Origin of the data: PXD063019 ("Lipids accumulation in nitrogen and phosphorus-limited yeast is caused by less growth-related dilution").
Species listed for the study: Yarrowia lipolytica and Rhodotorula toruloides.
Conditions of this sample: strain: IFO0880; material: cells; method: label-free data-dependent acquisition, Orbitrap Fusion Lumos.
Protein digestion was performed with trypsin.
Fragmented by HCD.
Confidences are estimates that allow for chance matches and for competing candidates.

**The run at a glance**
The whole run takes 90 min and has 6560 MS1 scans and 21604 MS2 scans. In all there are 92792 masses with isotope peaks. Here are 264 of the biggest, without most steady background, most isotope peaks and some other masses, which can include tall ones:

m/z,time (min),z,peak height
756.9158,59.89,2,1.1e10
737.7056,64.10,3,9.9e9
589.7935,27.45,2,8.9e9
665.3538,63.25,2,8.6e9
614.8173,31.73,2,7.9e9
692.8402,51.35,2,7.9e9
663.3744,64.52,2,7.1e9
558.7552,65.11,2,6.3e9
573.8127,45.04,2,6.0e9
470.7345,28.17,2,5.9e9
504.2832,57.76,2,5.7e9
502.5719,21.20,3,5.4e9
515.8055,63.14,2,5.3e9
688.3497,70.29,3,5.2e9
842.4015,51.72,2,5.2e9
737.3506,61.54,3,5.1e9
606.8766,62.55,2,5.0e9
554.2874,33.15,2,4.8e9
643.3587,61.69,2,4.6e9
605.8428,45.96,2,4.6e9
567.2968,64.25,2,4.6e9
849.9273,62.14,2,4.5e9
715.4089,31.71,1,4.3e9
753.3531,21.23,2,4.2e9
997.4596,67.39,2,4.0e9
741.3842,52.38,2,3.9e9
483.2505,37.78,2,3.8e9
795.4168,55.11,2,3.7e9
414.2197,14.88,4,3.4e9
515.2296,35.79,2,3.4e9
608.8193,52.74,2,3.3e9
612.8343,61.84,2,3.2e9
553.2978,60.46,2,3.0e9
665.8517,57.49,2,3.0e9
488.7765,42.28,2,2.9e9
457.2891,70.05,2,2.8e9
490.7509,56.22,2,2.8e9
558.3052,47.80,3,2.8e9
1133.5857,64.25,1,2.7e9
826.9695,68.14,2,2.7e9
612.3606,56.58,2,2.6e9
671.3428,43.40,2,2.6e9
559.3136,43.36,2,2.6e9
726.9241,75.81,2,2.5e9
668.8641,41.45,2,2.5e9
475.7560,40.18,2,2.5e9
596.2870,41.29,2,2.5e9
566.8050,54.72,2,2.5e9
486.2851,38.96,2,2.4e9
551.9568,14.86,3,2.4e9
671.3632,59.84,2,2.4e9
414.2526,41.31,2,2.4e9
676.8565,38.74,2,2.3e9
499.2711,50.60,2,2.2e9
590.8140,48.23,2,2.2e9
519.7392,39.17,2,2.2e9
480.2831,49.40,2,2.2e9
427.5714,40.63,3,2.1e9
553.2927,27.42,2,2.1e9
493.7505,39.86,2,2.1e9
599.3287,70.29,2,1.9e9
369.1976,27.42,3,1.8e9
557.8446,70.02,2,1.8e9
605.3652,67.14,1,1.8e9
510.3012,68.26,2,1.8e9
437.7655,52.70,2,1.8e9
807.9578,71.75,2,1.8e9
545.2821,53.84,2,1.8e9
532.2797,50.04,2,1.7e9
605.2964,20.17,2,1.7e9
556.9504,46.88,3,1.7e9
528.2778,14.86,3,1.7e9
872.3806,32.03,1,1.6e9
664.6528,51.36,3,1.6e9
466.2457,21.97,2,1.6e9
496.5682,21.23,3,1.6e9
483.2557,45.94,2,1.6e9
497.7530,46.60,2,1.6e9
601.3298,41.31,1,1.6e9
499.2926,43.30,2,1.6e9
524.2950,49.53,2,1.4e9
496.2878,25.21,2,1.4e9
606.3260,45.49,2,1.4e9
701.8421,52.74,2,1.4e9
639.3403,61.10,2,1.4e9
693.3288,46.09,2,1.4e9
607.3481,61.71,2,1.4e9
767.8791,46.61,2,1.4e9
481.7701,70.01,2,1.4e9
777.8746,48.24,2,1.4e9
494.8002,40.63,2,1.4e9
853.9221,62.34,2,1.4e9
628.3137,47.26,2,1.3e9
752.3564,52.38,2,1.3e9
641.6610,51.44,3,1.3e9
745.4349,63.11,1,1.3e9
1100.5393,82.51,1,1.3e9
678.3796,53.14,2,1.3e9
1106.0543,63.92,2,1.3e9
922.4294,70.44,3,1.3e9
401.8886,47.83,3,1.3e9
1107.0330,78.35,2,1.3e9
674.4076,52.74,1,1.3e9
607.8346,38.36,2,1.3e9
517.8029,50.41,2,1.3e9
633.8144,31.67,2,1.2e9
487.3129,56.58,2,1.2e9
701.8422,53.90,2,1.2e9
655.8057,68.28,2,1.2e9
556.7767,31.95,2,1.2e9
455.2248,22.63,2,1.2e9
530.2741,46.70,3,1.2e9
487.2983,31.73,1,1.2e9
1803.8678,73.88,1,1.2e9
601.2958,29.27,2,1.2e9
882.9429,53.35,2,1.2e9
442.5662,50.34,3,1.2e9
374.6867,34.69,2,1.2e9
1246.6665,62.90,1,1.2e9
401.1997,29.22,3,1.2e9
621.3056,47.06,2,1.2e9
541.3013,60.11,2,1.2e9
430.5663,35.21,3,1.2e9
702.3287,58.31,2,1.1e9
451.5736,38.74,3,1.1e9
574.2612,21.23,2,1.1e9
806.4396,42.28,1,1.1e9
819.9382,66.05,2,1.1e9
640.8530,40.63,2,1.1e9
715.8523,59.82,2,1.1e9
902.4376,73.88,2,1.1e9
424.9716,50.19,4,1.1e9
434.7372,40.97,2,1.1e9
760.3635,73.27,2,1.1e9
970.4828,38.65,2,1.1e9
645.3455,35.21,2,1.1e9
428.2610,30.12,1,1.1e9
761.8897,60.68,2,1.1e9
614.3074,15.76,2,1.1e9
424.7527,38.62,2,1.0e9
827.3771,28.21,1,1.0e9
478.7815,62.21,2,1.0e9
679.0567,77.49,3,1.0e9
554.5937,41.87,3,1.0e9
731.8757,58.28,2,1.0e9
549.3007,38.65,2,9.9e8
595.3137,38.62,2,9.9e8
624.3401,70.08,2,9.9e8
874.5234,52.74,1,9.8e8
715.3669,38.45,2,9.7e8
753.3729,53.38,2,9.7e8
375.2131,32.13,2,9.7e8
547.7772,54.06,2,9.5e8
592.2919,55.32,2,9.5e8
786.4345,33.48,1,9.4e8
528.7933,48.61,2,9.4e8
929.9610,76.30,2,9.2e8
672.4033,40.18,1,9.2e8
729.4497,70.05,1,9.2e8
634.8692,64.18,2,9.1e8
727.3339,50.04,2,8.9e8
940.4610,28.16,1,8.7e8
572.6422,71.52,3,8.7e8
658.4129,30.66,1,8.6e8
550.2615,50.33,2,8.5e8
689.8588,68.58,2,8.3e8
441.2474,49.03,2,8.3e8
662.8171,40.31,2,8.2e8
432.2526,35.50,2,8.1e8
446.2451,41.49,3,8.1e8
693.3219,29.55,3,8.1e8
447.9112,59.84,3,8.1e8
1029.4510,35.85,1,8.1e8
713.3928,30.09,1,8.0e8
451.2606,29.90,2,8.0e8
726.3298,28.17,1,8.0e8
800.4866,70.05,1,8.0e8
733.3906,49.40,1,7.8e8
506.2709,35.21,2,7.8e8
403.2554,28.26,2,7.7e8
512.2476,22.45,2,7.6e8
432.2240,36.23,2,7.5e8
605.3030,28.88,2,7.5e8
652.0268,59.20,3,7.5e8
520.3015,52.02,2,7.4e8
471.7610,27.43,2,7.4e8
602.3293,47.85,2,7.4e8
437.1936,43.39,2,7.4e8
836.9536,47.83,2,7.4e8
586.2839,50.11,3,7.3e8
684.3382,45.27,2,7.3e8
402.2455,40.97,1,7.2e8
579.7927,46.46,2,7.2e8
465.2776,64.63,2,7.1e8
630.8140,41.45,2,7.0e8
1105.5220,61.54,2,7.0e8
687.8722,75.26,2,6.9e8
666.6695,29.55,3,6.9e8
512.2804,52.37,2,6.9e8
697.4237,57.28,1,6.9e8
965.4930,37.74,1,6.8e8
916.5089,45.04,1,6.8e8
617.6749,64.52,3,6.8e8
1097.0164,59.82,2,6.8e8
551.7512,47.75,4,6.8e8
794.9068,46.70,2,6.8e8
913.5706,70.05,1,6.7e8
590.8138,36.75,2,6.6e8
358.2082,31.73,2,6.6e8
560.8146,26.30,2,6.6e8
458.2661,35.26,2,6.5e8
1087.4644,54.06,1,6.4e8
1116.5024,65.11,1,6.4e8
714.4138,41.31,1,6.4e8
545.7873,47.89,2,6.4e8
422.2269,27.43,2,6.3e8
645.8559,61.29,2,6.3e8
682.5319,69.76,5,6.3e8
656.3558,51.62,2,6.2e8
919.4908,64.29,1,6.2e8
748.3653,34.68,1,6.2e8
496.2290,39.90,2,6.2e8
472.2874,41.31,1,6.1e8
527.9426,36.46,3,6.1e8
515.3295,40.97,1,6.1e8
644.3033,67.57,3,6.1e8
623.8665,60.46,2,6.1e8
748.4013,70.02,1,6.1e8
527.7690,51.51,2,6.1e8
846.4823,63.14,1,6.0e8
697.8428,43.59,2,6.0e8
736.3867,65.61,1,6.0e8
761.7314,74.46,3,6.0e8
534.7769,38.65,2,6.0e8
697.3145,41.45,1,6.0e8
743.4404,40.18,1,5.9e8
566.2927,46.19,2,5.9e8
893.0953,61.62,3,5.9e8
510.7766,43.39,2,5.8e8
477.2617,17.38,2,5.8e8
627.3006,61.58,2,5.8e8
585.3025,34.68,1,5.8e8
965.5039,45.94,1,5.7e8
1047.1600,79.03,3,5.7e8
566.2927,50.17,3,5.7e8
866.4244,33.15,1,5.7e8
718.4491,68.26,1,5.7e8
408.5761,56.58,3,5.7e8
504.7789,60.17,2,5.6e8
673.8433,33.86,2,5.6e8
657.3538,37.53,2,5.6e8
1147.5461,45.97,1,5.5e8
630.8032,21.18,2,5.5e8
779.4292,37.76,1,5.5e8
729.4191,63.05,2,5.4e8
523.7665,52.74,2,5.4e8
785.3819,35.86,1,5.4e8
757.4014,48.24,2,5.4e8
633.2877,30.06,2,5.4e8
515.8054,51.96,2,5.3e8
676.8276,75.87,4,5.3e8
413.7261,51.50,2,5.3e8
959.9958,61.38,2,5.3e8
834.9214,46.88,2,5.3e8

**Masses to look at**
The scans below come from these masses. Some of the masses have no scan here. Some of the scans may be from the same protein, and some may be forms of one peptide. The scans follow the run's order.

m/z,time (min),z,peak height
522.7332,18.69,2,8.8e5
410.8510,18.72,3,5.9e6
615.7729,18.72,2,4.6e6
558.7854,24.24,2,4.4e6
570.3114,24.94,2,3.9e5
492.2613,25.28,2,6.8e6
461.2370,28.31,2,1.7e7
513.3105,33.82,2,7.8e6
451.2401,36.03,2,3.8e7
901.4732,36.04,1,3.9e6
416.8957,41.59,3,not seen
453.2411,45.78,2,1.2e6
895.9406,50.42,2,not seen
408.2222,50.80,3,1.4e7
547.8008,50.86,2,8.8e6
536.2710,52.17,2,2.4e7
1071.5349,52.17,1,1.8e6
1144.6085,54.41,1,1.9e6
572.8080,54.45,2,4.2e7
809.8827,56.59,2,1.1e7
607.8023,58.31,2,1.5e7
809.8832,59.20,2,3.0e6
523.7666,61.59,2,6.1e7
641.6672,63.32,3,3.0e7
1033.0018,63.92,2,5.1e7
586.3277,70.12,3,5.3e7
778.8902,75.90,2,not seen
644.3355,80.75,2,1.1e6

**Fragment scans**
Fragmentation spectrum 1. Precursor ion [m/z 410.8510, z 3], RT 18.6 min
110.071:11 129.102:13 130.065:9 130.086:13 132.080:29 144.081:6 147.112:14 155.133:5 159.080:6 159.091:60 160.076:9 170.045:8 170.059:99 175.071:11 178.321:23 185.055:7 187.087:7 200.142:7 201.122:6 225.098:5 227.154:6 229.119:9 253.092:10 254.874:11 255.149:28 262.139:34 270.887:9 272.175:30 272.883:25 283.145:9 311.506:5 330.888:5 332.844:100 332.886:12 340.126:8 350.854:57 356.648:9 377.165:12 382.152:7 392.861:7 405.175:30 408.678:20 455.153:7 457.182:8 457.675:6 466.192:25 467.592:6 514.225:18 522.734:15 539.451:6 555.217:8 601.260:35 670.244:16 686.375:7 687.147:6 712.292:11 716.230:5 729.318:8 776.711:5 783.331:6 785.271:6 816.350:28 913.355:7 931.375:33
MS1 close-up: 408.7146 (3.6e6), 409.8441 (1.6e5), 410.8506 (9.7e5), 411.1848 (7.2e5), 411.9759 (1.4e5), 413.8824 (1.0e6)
Possible peptides:
1. WIDSQSHDDK - very strong, 99%
From: BY PROTMAP: gi|472585001|gb|EMS22576.1| Heterokaryon incompatibility Het-C family protein [Rhodosporidium toruloides NP11] gi|647400862|emb|CDR46688.1| RHTO0S13e00210g1_1 [Rhodosporidium toruloides] (FGENESH: predicted gene_3.270, A0A0K3CAQ1)
Fragment assignments:
imm. H: 110.071
y1-18: 129.102
y1-17: 130.086
y1: 147.112
imm. W: 159.091
internal ID-28: 201.122
internal SH: 225.098
internal ID: 229.119
internal HD: 253.092
y2: 262.139
a2: 272.175
internal SHD: 340.126
y6-17^2+: 356.648
y3: 377.165
precursor-17^3+: 405.175
y7^2+: 408.678
internal SHDD: 455.153
y8-18^2+: 457.182
y8-17^2+: 457.675
y8^2+: 466.192
y4: 514.225
y9^2+: 522.734
y5: 601.260
y6-17: 712.292
y6: 729.318
y7: 816.350
y8-18: 913.355
y8: 931.375

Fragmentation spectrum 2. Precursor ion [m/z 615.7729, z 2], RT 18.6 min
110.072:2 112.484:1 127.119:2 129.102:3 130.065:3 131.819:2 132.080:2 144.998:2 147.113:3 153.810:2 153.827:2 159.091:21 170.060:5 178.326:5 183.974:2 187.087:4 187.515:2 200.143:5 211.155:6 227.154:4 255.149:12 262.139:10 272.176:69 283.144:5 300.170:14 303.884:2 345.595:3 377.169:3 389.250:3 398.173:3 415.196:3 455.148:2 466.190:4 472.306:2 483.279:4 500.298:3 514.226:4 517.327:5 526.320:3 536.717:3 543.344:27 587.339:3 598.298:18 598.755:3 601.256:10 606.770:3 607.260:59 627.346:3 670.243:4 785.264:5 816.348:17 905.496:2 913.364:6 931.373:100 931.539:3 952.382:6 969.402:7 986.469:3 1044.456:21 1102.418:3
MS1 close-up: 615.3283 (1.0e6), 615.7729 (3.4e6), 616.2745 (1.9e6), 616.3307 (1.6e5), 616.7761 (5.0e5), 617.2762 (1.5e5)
The same neutral mass as scan 1, at another charge and at about the same time. Recurring here: that scan's y1, y2, y3, y4, y5, y7, y8 and y8^2+.
Possible peptides:
1. WIDSQSHDDK - very strong, 99%
From: BY PROTMAP: gi|472585001|gb|EMS22576.1| Heterokaryon incompatibility Het-C family protein [Rhodosporidium toruloides NP11] gi|647400862|emb|CDR46688.1| RHTO0S13e00210g1_1 [Rhodosporidium toruloides] (FGENESH: predicted gene_3.270, A0A0K3CAQ1)
Fragment assignments:
imm. H: 110.072
y1-18: 129.102
y1: 147.113
imm. W: 159.091
y2: 262.139
a2: 272.176
b2: 300.170
y3: 377.169
b3: 415.196
internal SHDD: 455.148
y8^2+: 466.190
y4: 514.226
y5: 601.256
precursor-18^2+: 606.770
precursor-17^2+: 607.260
y7: 816.348
y8-18: 913.364
y8: 931.373
b8-17: 952.382
b8: 969.402
y9: 1044.456

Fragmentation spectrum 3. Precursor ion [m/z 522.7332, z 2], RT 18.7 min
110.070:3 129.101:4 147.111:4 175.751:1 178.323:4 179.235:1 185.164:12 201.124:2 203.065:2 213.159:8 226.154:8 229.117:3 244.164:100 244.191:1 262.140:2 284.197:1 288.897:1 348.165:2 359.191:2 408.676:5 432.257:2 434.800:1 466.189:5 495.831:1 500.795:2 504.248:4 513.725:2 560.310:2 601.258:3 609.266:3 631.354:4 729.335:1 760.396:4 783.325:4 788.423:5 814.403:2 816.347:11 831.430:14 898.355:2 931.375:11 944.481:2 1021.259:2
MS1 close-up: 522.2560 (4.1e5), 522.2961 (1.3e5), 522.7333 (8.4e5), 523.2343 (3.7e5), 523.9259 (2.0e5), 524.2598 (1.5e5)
Against scan 1, this peptide measures about 186.08 Da lighter. The two peak together, so the shorter may have broken off the longer in the ion source. Recurring here: scan 1's y1, y2, y5, y7, y7^2+, y8 and y8^2+.
Possible peptides:
1. IDSQSHDDK - very strong, 98%
From: BY PROTMAP: gi|472585001|gb|EMS22576.1| Heterokaryon incompatibility Het-C family protein [Rhodosporidium toruloides NP11] gi|647400862|emb|CDR46688.1| RHTO0S13e00210g1_1 [Rhodosporidium toruloides] (FGENESH: predicted gene_3.270, A0A0K3CAQ1)
Fragment assignments:
imm. H: 110.070
y1-18: 129.101
y1: 147.111
a2: 201.124
b2: 229.117
y2: 262.140
y7^2+: 408.676
y8^2+: 466.189
precursor-18^2+: 513.725
y5: 601.258
b7: 783.325
y7: 816.347
b8: 898.355
y8: 931.375

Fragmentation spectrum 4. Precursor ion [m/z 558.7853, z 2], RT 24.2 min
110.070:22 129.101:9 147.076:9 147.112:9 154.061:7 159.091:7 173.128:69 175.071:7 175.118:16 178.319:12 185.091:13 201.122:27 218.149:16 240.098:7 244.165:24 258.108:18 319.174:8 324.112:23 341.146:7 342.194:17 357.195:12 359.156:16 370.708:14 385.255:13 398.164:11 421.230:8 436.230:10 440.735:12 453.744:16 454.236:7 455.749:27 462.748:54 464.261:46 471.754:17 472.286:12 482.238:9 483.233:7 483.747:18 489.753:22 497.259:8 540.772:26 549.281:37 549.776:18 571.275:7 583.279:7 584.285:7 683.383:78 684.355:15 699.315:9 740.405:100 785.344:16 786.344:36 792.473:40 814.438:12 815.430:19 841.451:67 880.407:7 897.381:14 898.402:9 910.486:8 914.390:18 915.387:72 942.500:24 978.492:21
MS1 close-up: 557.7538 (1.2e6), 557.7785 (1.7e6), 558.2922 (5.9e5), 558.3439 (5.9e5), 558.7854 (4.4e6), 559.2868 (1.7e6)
Possible peptides:
1. SSTTGPNSPLR - very strong, 99%
From: BY PROTMAP: gi|472582650|gb|EMS20328.1| glycoside hydrolase family 18 protein [Rhodosporidium toruloides NP11] gi|647399029|emb|CDR43393.1| RHTO0S08e01332g1_1 [Rhodosporidium toruloides] (FGENESH: predicted gene_5.310, A0A0K3CAX9)
Fragment assignments:
a2: 147.076
b2: 175.071
y1: 175.118
b3-18: 258.108
y6^2+: 342.194
b4-18: 359.156
y7^2+: 370.708
y3: 385.255
y8^2+: 421.230
y9-18^2+: 462.748
y9^2+: 471.754
y4: 472.286
precursor-18^2+: 549.776
y6: 683.383
y7: 740.405
y8: 841.451
y9: 942.500

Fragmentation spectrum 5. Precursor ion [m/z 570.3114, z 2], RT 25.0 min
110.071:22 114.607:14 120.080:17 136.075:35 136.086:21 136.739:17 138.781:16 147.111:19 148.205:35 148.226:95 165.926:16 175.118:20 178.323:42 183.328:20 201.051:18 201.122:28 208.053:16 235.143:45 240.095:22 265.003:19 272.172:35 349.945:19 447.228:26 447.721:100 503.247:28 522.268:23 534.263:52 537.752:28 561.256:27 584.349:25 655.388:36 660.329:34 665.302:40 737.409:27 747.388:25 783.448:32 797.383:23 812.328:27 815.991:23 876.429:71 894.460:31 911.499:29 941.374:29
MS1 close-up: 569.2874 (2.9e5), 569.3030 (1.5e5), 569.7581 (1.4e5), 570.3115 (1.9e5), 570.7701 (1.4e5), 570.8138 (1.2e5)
Possible peptides: not identified

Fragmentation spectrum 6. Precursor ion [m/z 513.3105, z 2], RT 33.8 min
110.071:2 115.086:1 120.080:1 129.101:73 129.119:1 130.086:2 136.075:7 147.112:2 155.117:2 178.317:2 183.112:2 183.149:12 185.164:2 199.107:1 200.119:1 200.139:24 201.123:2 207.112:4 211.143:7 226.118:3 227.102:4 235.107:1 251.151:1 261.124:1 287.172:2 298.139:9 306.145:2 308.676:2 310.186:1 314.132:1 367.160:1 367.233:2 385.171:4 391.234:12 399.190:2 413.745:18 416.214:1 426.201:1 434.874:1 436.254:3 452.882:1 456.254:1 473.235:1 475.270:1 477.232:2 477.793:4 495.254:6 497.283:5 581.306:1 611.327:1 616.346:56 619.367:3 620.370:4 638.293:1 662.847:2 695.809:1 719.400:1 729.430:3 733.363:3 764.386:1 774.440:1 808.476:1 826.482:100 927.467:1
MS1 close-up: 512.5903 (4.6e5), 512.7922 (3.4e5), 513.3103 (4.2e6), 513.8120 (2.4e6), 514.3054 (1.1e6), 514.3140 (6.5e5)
Possible peptides:
1. AKPIPQPFK - strong, 95%
From: Uncharacterized protein (FGENESH: predicted gene_15.213, A0A0K3CUV2)
Fragment assignments:
imm. F: 120.080
y1-18: 129.101
y1-17: 130.086
y1: 147.112
b2-17: 183.112
internal PI-28: 183.149
b2: 200.139
internal PI: 211.143
internal PQ: 226.118
y5^2+: 308.676
y3: 391.234
y7^2+: 413.745
internal PIPQ: 436.254
y8^2+: 477.793
y5: 616.346
y6: 729.430
y7: 826.482

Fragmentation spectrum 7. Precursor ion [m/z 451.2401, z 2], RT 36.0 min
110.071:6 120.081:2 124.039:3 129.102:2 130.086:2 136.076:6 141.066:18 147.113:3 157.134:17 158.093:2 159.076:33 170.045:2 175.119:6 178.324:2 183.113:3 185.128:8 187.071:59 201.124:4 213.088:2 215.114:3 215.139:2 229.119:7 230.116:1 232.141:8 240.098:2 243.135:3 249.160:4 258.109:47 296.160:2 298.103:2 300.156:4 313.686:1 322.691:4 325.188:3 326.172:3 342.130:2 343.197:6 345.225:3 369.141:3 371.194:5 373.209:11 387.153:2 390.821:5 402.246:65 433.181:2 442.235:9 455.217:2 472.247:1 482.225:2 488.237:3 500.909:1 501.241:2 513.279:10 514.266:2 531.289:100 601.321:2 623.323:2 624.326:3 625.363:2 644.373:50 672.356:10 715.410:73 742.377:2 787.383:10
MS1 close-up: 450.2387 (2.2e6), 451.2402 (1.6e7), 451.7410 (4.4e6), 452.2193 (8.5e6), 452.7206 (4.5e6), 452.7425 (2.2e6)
Possible peptides:
1. GEALEGLGR - very strong, 99%
From: BY PROTMAP: gi|472584032|gb|EMS21648.1| thioredoxin h [Rhodosporidium toruloides NP11] gi|647400327|emb|CDR45709.1| RHTO0S11e03532g1_1 [Rhodosporidium toruloides] (FGENESH: predicted gene_3.133, A0A0K3CF59)
Fragment assignments:
internal AL-28: 157.134
y1-17: 158.093
a2: 159.076
y1: 175.119
internal AL: 185.128
b2: 187.071
y2-17: 215.114
internal LE-28: 215.139
a3: 230.116
y2: 232.141
b3-18: 240.098
internal LE: 243.135
b3: 258.109
internal LEG: 300.156
y6-18^2+: 313.686
y6^2+: 322.691
a4: 343.197
y3: 345.225
b4: 371.194
y4: 402.246
precursor-18^2+: 442.235
b5-18: 482.225
y5-18: 513.279
y5-17: 514.266
y5: 531.289
y6: 644.373
y7: 715.410

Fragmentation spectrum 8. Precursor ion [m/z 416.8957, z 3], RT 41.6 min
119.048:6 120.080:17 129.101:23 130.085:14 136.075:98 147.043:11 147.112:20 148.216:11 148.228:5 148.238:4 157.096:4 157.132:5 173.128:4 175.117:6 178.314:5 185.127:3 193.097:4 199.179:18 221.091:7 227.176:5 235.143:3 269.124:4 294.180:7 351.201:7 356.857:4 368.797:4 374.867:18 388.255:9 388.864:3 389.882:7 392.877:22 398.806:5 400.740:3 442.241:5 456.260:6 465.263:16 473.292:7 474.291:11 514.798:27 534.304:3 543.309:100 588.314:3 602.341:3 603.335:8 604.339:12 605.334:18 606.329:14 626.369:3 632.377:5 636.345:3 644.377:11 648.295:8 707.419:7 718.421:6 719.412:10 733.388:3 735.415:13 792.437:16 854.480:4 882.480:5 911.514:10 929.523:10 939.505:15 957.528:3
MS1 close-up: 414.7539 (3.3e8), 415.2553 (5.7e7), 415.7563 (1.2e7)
Possible peptides:
1. YGVERPPVGFK - very strong, 99%
From: 4-hydroxy-3-methoxy-5-polyprenylbenzoate decarboxylase (COQ4, A0A061ALA6)
Fragment assignments:
imm. F: 120.080
y1-18: 129.101
y1-17: 130.085
imm. Y: 136.075
y1: 147.112
internal GV: 157.096
a2: 193.097
b2: 221.091
y2: 294.180
y3: 351.201
y7^2+: 400.740
internal GVER: 442.241
y8-18^2+: 456.260
y8^2+: 465.263
y9^2+: 514.798
y10-18^2+: 534.304
y10^2+: 543.309
y6: 644.377
y8-18: 911.514
y8: 929.523

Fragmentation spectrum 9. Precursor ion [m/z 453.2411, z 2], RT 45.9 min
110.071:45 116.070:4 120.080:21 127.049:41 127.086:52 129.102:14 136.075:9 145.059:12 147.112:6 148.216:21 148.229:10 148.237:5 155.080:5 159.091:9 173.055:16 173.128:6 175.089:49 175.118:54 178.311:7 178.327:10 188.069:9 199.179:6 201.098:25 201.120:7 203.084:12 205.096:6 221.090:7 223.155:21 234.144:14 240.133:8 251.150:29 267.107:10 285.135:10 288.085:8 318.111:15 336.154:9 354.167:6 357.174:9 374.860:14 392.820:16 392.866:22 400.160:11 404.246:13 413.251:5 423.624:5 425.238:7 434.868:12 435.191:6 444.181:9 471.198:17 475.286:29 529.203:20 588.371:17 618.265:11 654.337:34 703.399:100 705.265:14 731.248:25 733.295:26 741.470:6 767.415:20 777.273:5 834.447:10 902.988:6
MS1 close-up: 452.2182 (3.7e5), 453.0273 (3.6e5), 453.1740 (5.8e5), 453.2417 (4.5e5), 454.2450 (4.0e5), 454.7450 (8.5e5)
Possible peptides:
1. AMDIAGLSK - very strong, 99%
From: BY PROTMAP: gi|472585001|gb|EMS22576.1| Heterokaryon incompatibility Het-C family protein [Rhodosporidium toruloides NP11] gi|647400862|emb|CDR46688.1| RHTO0S13e00210g1_1 [Rhodosporidium toruloides] (FGENESH: predicted gene_3.270, A0A0K3CAQ1)
Fragment assignments:
y1-18: 129.102
y1: 147.112
a2: 175.089
b2: 203.084
y2: 234.144
b3: 318.111
internal DIAG: 357.174
y4: 404.246
y5: 475.286
y6: 588.371
y7: 703.399

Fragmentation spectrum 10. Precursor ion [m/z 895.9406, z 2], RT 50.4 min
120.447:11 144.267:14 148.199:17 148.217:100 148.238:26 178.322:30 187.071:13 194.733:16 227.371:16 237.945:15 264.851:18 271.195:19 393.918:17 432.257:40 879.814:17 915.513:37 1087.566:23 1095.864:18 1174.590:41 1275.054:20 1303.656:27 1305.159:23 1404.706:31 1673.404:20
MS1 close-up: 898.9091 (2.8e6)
Possible peptides:
1. SLGETESGDGVEVVGTVR - strong, 90%
From: Phosphoglucomutase 1 (AAT19DRAFT_13711, A0A2T0ACE9)
Fragment assignments:
y4: 432.257
y9: 915.513
y11: 1087.566
y12: 1174.590
y13: 1303.656
y14: 1404.706

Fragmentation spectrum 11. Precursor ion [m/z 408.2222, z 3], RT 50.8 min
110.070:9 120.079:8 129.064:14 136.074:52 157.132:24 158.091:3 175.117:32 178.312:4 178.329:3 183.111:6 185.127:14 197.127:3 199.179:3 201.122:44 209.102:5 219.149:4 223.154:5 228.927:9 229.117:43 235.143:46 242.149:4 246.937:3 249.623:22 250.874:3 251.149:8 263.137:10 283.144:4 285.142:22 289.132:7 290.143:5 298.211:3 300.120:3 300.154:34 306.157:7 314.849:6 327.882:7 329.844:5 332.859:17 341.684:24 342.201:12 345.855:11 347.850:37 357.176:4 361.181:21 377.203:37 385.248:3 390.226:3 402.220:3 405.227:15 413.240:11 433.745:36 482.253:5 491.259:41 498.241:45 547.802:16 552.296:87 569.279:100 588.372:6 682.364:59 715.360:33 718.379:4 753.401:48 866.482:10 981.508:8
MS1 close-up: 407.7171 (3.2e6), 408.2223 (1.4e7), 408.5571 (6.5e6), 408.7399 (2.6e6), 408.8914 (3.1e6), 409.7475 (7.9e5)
Possible peptides:
1. GALDLAIAHADR - very strong, 99%
From: Phosphoglucomutase 1 (AAT19DRAFT_13711, A0A2T0ACE9)
Fragment assignments:
imm. H: 110.070
b2: 129.064
internal AL-28: 157.132
y1-17: 158.091
y1: 175.117
internal AL: 185.127
internal LD-28: 201.122
internal AH: 209.102
internal LD: 229.117
b3: 242.149
y4^2+: 249.623
y5^2+: 285.142
y2: 290.143
internal LAI: 298.211
internal ALD: 300.154
y6^2+: 341.684
internal LDL: 342.201
b4: 357.176
y3: 361.181
y7^2+: 377.203
precursor-18^3+: 402.220
internal ALDL: 413.240
y8^2+: 433.745
y9-18^2+: 482.253
y9^2+: 491.259
y4: 498.241
y10^2+: 547.802
y5: 569.279
y6: 682.364
y7: 753.401
y8: 866.482
y9: 981.508

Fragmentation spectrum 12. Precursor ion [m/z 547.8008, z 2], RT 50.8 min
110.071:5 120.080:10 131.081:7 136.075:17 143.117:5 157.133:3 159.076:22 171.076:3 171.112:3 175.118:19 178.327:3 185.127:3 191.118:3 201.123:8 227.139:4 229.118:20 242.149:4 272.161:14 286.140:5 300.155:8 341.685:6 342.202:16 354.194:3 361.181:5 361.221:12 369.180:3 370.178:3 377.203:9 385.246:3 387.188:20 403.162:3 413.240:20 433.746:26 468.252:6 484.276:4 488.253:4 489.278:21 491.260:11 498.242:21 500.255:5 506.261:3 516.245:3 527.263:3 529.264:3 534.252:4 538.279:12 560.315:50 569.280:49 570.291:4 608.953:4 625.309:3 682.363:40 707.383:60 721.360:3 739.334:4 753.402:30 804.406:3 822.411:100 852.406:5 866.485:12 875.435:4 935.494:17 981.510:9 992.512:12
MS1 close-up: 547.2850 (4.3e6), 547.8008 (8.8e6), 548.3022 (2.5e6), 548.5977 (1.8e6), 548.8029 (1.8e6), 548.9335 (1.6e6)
Against scan 11, the neutral mass is about 128.06 Da lighter. Recurring here: that scan's y6, y6^2+, y7, y7^2+, y8, y8^2+, y9 and y9^2+. Shifted by that mass: that scan's b4 to 229.118 (b2 here).
Possible peptides:
1. LDLAIAHADR - very strong, 99%
From: Phosphoglucomutase 1 (AAT19DRAFT_13711, A0A2T0ACE9)
Fragment assignments:
imm. H: 110.071
y1: 175.118
a2: 201.123
b2: 229.118
internal DLA: 300.155
y6^2+: 341.685
b3: 342.202
y3: 361.181
y7^2+: 377.203
a4: 385.246
b4: 413.240
y8^2+: 433.746
y9^2+: 491.260
y4: 498.242
y5: 569.280
y6: 682.363
y7: 753.402
y8: 866.485
y9: 981.510

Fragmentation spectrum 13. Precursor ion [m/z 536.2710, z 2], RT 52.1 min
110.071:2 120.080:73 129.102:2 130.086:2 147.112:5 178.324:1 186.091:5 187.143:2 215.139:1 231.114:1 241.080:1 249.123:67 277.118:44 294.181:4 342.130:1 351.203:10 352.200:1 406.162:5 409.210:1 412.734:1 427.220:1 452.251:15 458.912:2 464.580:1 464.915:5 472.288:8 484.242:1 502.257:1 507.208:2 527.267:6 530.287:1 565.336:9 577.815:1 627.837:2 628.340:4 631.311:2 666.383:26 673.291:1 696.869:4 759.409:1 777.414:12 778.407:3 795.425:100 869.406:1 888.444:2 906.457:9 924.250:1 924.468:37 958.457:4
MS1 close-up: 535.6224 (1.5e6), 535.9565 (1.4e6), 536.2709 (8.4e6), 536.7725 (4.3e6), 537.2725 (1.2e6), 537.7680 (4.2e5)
Possible peptides:
1. FEETLTGFK - very strong, 99%
From: Phosphoglucomutase 1 (AAT19DRAFT_13711, A0A2T0ACE9)
Fragment assignments:
imm. F: 120.080
y1-18: 129.102
y1-17: 130.086
y1: 147.112
internal TL-28: 187.143
internal TL: 215.139
a2: 249.123
b2: 277.118
y2: 294.181
y3: 351.203
b3: 406.162
y4: 452.251
b4: 507.208
precursor-18^2+: 527.267
y5: 565.336
y6: 666.383
y7-18: 777.414
y7: 795.425
y8-18: 906.457
y8: 924.468

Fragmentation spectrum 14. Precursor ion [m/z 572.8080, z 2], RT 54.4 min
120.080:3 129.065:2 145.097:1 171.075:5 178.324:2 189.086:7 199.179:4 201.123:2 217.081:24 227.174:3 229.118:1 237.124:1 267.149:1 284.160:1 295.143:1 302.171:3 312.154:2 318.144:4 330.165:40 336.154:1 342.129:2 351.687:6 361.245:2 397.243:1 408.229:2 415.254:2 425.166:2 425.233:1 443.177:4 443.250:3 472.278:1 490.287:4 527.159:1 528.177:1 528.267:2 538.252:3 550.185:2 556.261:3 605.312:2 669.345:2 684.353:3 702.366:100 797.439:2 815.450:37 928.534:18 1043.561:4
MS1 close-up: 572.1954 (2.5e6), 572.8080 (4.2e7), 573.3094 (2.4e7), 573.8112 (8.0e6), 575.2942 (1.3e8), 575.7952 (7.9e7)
Possible peptides:
1. TDILPDETLK - very strong, 99%
From: BY PROTMAP: gi|472584477|gb|EMS22071.1| SWIB complex BAF60b domain-containing protein [Rhodosporidium toruloides NP11] gi|647395183|emb|CDR36416.1| RHTO0S02e01838g1_1 [Rhodosporidium toruloides] (FGENESH: predicted gene_17.134, A0A0K3CSC1)
Fragment assignments:
a2: 189.086
internal IL-28: 199.179
internal DI-28: 201.123
b2: 217.081
internal IL: 227.174
internal DI: 229.118
a3: 302.171
b3-18: 312.154
b3: 330.165
internal PDE: 342.129
y6^2+: 351.687
y3: 361.245
y7^2+: 408.229
a4: 415.254
internal PDET: 443.177
b4: 443.250
y4-18: 472.278
y4: 490.287
internal PDETL: 556.261
y5: 605.312
y6-18: 684.353
y6: 702.366
y7-18: 797.439
y7: 815.450
y8: 928.534
y9: 1043.561

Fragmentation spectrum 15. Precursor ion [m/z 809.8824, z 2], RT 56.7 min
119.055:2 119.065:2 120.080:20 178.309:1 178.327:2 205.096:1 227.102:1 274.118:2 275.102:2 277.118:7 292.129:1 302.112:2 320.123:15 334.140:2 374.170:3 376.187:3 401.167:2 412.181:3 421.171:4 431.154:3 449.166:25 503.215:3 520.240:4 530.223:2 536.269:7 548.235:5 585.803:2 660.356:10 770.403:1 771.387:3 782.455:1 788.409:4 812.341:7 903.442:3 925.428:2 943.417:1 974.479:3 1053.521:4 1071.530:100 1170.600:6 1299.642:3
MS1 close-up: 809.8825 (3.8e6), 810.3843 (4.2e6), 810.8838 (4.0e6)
Possible peptides:
1. DGFEVPADQPTSDIK - very strong, 99%
From: BY PROTMAP: gi|472582650|gb|EMS20328.1| glycoside hydrolase family 18 protein [Rhodosporidium toruloides NP11] gi|647399029|emb|CDR43393.1| RHTO0S08e01332g1_1 [Rhodosporidium toruloides] (FGENESH: predicted gene_5.310, A0A0K3CAX9)
Fragment assignments:
imm. F: 120.080
internal GF: 205.096
internal FE: 277.118
a3: 292.129
b3-18: 302.112
b3: 320.123
internal GFE: 334.140
internal FEV: 376.187
internal PTSD: 401.167
internal PADQ: 412.181
a4: 421.171
b4-18: 431.154
b4: 449.166
a5: 520.240
b5-18: 530.223
y10^2+: 536.269
b5: 548.235
y11^2+: 585.803
y6: 660.356
y7-18: 770.403
y7-17: 771.387
y7: 788.409
y8: 903.442
y9: 974.479
y10-18: 1053.521
y10: 1071.530
y11: 1170.600
y12: 1299.642

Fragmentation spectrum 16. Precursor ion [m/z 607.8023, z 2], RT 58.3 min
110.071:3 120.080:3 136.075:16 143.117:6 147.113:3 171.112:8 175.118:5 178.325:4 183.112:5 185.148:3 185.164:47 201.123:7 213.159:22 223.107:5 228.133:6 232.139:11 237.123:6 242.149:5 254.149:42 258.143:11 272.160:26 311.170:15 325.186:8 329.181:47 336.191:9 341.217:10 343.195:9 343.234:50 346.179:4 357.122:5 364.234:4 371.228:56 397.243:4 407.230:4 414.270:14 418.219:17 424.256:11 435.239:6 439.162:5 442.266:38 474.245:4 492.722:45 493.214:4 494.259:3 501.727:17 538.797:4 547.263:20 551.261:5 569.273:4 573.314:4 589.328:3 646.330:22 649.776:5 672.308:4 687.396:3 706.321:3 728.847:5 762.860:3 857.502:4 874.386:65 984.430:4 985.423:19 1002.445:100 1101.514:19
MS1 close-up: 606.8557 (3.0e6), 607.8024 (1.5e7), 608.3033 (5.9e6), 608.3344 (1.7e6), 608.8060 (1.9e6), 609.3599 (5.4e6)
Possible peptides:
1. IVQC[Nethylmaleimide]VEWGR - very strong, 99%
From: BY PROTMAP: gi|472585001|gb|EMS22576.1| Heterokaryon incompatibility Het-C family protein [Rhodosporidium toruloides NP11] gi|647400862|emb|CDR46688.1| RHTO0S13e00210g1_1 [Rhodosporidium toruloides] (FGENESH: predicted gene_3.270, A0A0K3CAQ1)
Fragment assignments:
y1: 175.118
a2: 185.164
b2: 213.159
internal VQ: 228.133
y2: 232.139
b3: 341.217
internal QC[Nethylmaleimide]: 357.122
y3: 418.219
y7-18^2+: 492.722
y7-17^2+: 493.214
y7^2+: 501.727
y4: 547.263
y8^2+: 551.261
b4: 569.273
y5: 646.330
y6: 874.386
y7-18: 984.430
y7-17: 985.423
y7: 1002.445
y8: 1101.514

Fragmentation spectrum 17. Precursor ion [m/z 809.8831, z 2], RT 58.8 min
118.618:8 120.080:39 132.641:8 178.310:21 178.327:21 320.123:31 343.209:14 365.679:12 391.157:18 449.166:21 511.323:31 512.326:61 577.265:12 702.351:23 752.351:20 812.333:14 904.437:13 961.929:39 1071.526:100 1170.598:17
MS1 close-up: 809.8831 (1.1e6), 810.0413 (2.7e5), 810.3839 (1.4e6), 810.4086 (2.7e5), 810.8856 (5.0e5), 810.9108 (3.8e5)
The same precursor as scan 15, but 2 min later. The peaks in common include scan 15's b3, b4, y10 and y11.
Possible peptides:
1. DGFEVPADQPTSDIK - weak, 60%
From: BY PROTMAP: gi|472582650|gb|EMS20328.1| glycoside hydrolase family 18 protein [Rhodosporidium toruloides NP11] gi|647399029|emb|CDR43393.1| RHTO0S08e01332g1_1 [Rhodosporidium toruloides] (FGENESH: predicted gene_5.310, A0A0K3CAX9), if the peptide is right
Fragment assignments:
imm. F: 120.080
b3: 320.123
b4: 449.166
y10: 1071.526
y11: 1170.598

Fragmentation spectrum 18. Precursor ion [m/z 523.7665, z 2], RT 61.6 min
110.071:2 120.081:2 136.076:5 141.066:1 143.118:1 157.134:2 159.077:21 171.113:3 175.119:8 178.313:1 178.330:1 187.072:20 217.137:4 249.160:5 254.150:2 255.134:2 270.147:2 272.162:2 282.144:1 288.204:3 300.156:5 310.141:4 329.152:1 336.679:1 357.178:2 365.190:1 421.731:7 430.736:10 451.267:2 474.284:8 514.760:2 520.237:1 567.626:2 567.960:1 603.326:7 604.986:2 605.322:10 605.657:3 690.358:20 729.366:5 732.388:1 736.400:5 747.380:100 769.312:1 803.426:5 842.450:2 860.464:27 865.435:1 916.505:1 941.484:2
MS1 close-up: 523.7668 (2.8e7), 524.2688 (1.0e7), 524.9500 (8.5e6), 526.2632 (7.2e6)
Possible peptides:
1. DALGSEWLR - very strong, 99%
From: Phosphoglucomutase 1 (AAT19DRAFT_13711, A0A2T0ACE9)
Fragment assignments:
internal LG-28: 143.118
a2: 159.077
internal LG: 171.113
y1: 175.119
b2: 187.072
a3: 272.162
b3-18: 282.144
y2: 288.204
b3: 300.156
y5-18^2+: 336.679
b4: 357.178
y6-18^2+: 365.190
y7-18^2+: 421.731
y7^2+: 430.736
y3: 474.284
precursor-18^2+: 514.760
y4: 603.326
y5: 690.358
y6-18: 729.366
y6: 747.380
y7-18: 842.450
y7: 860.464

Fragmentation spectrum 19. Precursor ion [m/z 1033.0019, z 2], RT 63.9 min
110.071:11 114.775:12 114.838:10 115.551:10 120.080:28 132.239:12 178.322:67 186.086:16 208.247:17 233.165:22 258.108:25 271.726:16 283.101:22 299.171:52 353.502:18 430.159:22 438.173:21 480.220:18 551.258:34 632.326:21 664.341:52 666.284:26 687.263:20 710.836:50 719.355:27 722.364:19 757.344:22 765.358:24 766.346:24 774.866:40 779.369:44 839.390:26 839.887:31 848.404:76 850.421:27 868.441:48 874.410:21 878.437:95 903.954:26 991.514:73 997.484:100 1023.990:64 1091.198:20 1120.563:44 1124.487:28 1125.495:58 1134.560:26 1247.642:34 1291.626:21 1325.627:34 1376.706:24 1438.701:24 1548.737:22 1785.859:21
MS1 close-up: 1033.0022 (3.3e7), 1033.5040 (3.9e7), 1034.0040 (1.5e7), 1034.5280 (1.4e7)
Possible peptides: no confident match

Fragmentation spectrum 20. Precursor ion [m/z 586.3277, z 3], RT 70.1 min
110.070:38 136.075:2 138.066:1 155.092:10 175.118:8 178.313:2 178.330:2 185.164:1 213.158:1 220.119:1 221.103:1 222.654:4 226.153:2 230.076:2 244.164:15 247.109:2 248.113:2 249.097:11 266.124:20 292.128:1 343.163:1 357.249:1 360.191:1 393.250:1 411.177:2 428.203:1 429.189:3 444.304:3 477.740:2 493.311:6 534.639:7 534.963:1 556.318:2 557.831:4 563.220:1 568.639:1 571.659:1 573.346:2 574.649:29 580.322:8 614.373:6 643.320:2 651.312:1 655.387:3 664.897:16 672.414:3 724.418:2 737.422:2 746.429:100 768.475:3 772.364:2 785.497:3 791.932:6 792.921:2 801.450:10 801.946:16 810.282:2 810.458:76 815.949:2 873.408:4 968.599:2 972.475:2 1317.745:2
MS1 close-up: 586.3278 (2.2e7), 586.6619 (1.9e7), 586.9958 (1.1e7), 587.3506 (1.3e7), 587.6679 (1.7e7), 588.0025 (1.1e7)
Possible peptides:
1. HQYTLETVLVELRR - very strong, 99%
From: BY PROTMAP: gi|472582001|gb|EMS19709.1| ubiquitin-conjugating enzyme E2 variant [Rhodosporidium toruloides NP11] gi|647395050|emb|CDR36286.1| RHTO0S01e18316g1_1 [Rhodosporidium toruloides] (FGENESH: predicted gene_1.827, A0A0K3CCS3)
Fragment assignments:
imm. H: 110.070
imm. Y: 136.075
y1: 175.118
internal VL-28: 185.164
internal VL: 213.158
y3^2+: 222.654
b2-18: 248.113
b2-17: 249.097
b2: 266.124
internal QY: 292.128
y6^2+: 393.250
b3-18: 411.177
b7-18^2+: 428.203
b3: 429.189
y3: 444.304
b8-18^2+: 477.740
y8^2+: 493.311
y4-17: 556.318
y9^2+: 557.831
y4: 573.346
precursor-18^3+: 580.322
y10^2+: 614.373
b5: 643.320
y5-17: 655.387
y11^2+: 664.897
y5: 672.414
y12-18^2+: 737.422
y12^2+: 746.429
y6-17: 768.475
b6: 772.364
y6: 785.497
b13^2+: 791.932
y13-18^2+: 801.450
y13-17^2+: 801.946
y13^2+: 810.458
b7: 873.408
b8: 972.475

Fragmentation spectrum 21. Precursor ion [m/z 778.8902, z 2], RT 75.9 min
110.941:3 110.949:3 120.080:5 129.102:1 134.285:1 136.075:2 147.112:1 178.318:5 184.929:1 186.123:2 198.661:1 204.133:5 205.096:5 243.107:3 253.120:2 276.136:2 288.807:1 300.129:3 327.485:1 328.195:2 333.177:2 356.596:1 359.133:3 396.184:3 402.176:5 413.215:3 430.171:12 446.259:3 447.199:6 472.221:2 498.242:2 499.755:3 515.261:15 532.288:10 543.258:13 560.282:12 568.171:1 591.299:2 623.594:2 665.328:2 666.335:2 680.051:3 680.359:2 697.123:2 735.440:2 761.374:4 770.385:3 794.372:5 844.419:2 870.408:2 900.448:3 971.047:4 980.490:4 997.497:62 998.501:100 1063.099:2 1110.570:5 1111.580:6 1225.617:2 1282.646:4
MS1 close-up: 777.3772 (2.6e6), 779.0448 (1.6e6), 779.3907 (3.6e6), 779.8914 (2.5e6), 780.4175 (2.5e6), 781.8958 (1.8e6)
Possible peptides:
1. FGAGNIPGYSFLEGK - very strong, 99%
From: BY PROTMAP: gi|472585001|gb|EMS22576.1| Heterokaryon incompatibility Het-C family protein [Rhodosporidium toruloides NP11] gi|647400862|emb|CDR46688.1| RHTO0S13e00210g1_1 [Rhodosporidium toruloides] (FGENESH: predicted gene_3.270, A0A0K3CAQ1)
Fragment assignments:
imm. F: 120.080
y1-18: 129.102
imm. Y: 136.075
y1: 147.112
y2-18: 186.123
y2: 204.133
b2: 205.096
internal AGN: 243.107
b3: 276.136
internal GAGN: 300.129
y3: 333.177
y7-18^2+: 413.215
b5-17: 430.171
y4: 446.259
b5: 447.199
a6: 532.288
b6-17: 543.258
b6: 560.282
internal PGYSFL: 665.328
y6: 680.359
precursor-17^2+: 770.385
y8: 900.448
y9: 997.497
y10: 1110.570
y10 isotope: 1111.580

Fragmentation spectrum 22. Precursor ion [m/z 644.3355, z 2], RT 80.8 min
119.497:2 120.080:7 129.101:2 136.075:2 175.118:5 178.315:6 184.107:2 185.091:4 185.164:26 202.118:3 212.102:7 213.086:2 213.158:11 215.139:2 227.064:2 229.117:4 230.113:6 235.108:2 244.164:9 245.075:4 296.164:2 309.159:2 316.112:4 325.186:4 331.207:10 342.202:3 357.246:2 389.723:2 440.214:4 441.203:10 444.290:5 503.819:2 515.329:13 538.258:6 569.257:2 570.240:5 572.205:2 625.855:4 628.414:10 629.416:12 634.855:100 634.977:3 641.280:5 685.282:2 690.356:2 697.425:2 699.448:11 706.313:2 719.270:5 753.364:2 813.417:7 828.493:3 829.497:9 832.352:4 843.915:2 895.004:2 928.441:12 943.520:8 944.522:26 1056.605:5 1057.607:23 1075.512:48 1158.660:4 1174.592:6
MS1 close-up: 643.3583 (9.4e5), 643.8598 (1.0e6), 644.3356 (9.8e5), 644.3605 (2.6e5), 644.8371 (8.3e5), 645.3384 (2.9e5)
Possible peptides:
1. LVFDC[Nethylmaleimide]VEIPK - strong, 90%
From: FGENESH: predicted gene_4.53 protein (FGENESH: predicted gene_4.53, A0A0K3CGV7)
Fragment assignments:
imm. F: 120.080
y1-18: 129.101
a2: 185.164
b2: 213.158
y2: 244.164
internal VEI: 342.202
y3: 357.246
y8^2+: 538.258
y6: 813.417
y7: 928.441
y8: 1075.512
y9: 1174.592
Likely also present: QTIDEAIALGVR/2 at m/z 643.36, with y1 175.118, b2 230.113, y3 331.207, y4 444.290, y5 515.329, y6 628.414, y7 699.448, y8 828.493, y9 943.520, y10 1056.605

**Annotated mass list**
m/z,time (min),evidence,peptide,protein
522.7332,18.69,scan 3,IDSQSHDDK,BY PROTMAP: gi|472585001|gb|EMS22576.1| Heterokaryon incompatibility Het-C family protein [Rhodosporidium toruloides NP11] gi|647400862|emb|CDR46688.1| RHTO0S13e00210g1_1 [Rhodosporidium toruloides] (A0A0K3CAQ1)
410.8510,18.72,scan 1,WIDSQSHDDK,BY PROTMAP: gi|472585001|gb|EMS22576.1| Heterokaryon incompatibility Het-C family protein [Rhodosporidium toruloides NP11] gi|647400862|emb|CDR46688.1| RHTO0S13e00210g1_1 [Rhodosporidium toruloides] (A0A0K3CAQ1)
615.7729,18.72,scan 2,WIDSQSHDDK,BY PROTMAP: gi|472585001|gb|EMS22576.1| Heterokaryon incompatibility Het-C family protein [Rhodosporidium toruloides NP11] gi|647400862|emb|CDR46688.1| RHTO0S13e00210g1_1 [Rhodosporidium toruloides] (A0A0K3CAQ1)
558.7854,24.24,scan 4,SSTTGPNSPLR,BY PROTMAP: gi|472582650|gb|EMS20328.1| glycoside hydrolase family 18 protein [Rhodosporidium toruloides NP11] gi|647399029|emb|CDR43393.1| RHTO0S08e01332g1_1 [Rhodosporidium toruloides] (A0A0K3CAX9)
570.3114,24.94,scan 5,not assigned,-
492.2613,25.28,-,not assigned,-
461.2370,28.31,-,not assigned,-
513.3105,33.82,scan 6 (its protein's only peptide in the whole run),AKPIPQPFK,Uncharacterized protein (A0A0K3CUV2) (rests on one peptide)
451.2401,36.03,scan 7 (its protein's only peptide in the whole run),GEALEGLGR,BY PROTMAP: gi|472584032|gb|EMS21648.1| thioredoxin h [Rhodosporidium toruloides NP11] gi|647400327|emb|CDR45709.1| RHTO0S11e03532g1_1 [Rhodosporidium toruloides] (A0A0K3CF59) (rests on one peptide)
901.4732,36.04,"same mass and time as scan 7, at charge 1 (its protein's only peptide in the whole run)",GEALEGLGR,BY PROTMAP: gi|472584032|gb|EMS21648.1| thioredoxin h [Rhodosporidium toruloides NP11] gi|647400327|emb|CDR45709.1| RHTO0S11e03532g1_1 [Rhodosporidium toruloides] (A0A0K3CF59) (rests on one peptide)
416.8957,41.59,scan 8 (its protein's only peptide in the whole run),YGVERPPVGFK,COQ4 (rests on one peptide)
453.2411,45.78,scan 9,AMDIAGLSK,BY PROTMAP: gi|472585001|gb|EMS22576.1| Heterokaryon incompatibility Het-C family protein [Rhodosporidium toruloides NP11] gi|647400862|emb|CDR46688.1| RHTO0S13e00210g1_1 [Rhodosporidium toruloides] (A0A0K3CAQ1)
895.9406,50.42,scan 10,SLGETESGDGVEVVGTVR,Phosphoglucomutase 1 (A0A2T0ACE9)
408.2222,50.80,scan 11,GALDLAIAHADR,Phosphoglucomutase 1 (A0A2T0ACE9)
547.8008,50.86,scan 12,LDLAIAHADR,Phosphoglucomutase 1 (A0A2T0ACE9)
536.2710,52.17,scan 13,FEETLTGFK,Phosphoglucomutase 1 (A0A2T0ACE9)
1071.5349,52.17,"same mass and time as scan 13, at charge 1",FEETLTGFK,Phosphoglucomutase 1 (A0A2T0ACE9)
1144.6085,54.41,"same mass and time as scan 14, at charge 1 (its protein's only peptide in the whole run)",TDILPDETLK,BY PROTMAP: gi|472584477|gb|EMS22071.1| SWIB complex BAF60b domain-containing protein [Rhodosporidium toruloides NP11] gi|647395183|emb|CDR36416.1| RHTO0S02e01838g1_1 [Rhodosporidium toruloides] (A0A0K3CSC1) (rests on one peptide)
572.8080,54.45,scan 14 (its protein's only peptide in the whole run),TDILPDETLK,BY PROTMAP: gi|472584477|gb|EMS22071.1| SWIB complex BAF60b domain-containing protein [Rhodosporidium toruloides NP11] gi|647395183|emb|CDR36416.1| RHTO0S02e01838g1_1 [Rhodosporidium toruloides] (A0A0K3CSC1) (rests on one peptide)
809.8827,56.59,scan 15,DGFEVPADQPTSDIK,BY PROTMAP: gi|472582650|gb|EMS20328.1| glycoside hydrolase family 18 protein [Rhodosporidium toruloides NP11] gi|647399029|emb|CDR43393.1| RHTO0S08e01332g1_1 [Rhodosporidium toruloides] (A0A0K3CAX9)
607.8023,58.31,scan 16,IVQC[Nethylmaleimide]VEWGR,BY PROTMAP: gi|472585001|gb|EMS22576.1| Heterokaryon incompatibility Het-C family protein [Rhodosporidium toruloides NP11] gi|647400862|emb|CDR46688.1| RHTO0S13e00210g1_1 [Rhodosporidium toruloides] (A0A0K3CAQ1)
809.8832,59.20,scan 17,DGFEVPADQPTSDIK (uncertain),"BY PROTMAP: gi|472582650|gb|EMS20328.1| glycoside hydrolase family 18 protein [Rhodosporidium toruloides NP11] gi|647399029|emb|CDR43393.1| RHTO0S08e01332g1_1 [Rhodosporidium toruloides] (A0A0K3CAX9), if the peptide is right"
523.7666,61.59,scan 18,DALGSEWLR,Phosphoglucomutase 1 (A0A2T0ACE9)
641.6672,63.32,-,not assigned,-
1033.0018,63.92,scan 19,not assigned,-
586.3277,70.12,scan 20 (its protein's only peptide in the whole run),HQYTLETVLVELRR,BY PROTMAP: gi|472582001|gb|EMS19709.1| ubiquitin-conjugating enzyme E2 variant [Rhodosporidium toruloides NP11] gi|647395050|emb|CDR36286.1| RHTO0S01e18316g1_1 [Rhodosporidium toruloides] (A0A0K3CCS3) (rests on one peptide)
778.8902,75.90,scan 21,FGAGNIPGYSFLEGK,BY PROTMAP: gi|472585001|gb|EMS22576.1| Heterokaryon incompatibility Het-C family protein [Rhodosporidium toruloides NP11] gi|647400862|emb|CDR46688.1| RHTO0S13e00210g1_1 [Rhodosporidium toruloides] (A0A0K3CAQ1)
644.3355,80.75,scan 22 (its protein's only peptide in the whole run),LVFDC[Nethylmaleimide]VEIPK,FGENESH: predicted gene_4.53 protein (A0A0K3CGV7) (rests on one peptide)

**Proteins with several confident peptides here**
- Scans 1, 2, 3, 9, 16 and 21: 5 peptides of BY PROTMAP: gi|472585001|gb|EMS22576.1| Heterokaryon incompatibility Het-C family protein [Rhodosporidium toruloides NP11] gi|647400862|emb|CDR46688.1| RHTO0S13e00210g1_1 [Rhodosporidium toruloides] (FGENESH: predicted gene_3.270, A0A0K3CAQ1). These scans cover residues 28-42, 90-98, 200-208 and 540-549 of its 796 residues.
- Scans 4 and 15: 2 peptides of BY PROTMAP: gi|472582650|gb|EMS20328.1| glycoside hydrolase family 18 protein [Rhodosporidium toruloides NP11] gi|647399029|emb|CDR43393.1| RHTO0S08e01332g1_1 [Rhodosporidium toruloides] (FGENESH: predicted gene_5.310, A0A0K3CAX9). These scans cover residues 64-78 and 217-227 of its 420 residues. Scan 17 may belong here too.
- Scans 10, 11, 12, 13 and 18: 5 peptides of Phosphoglucomutase 1 (AAT19DRAFT_13711, A0A2T0ACE9). These scans cover residues 309-320, 399-407, 563-580 and 611-619 of its 629 residues.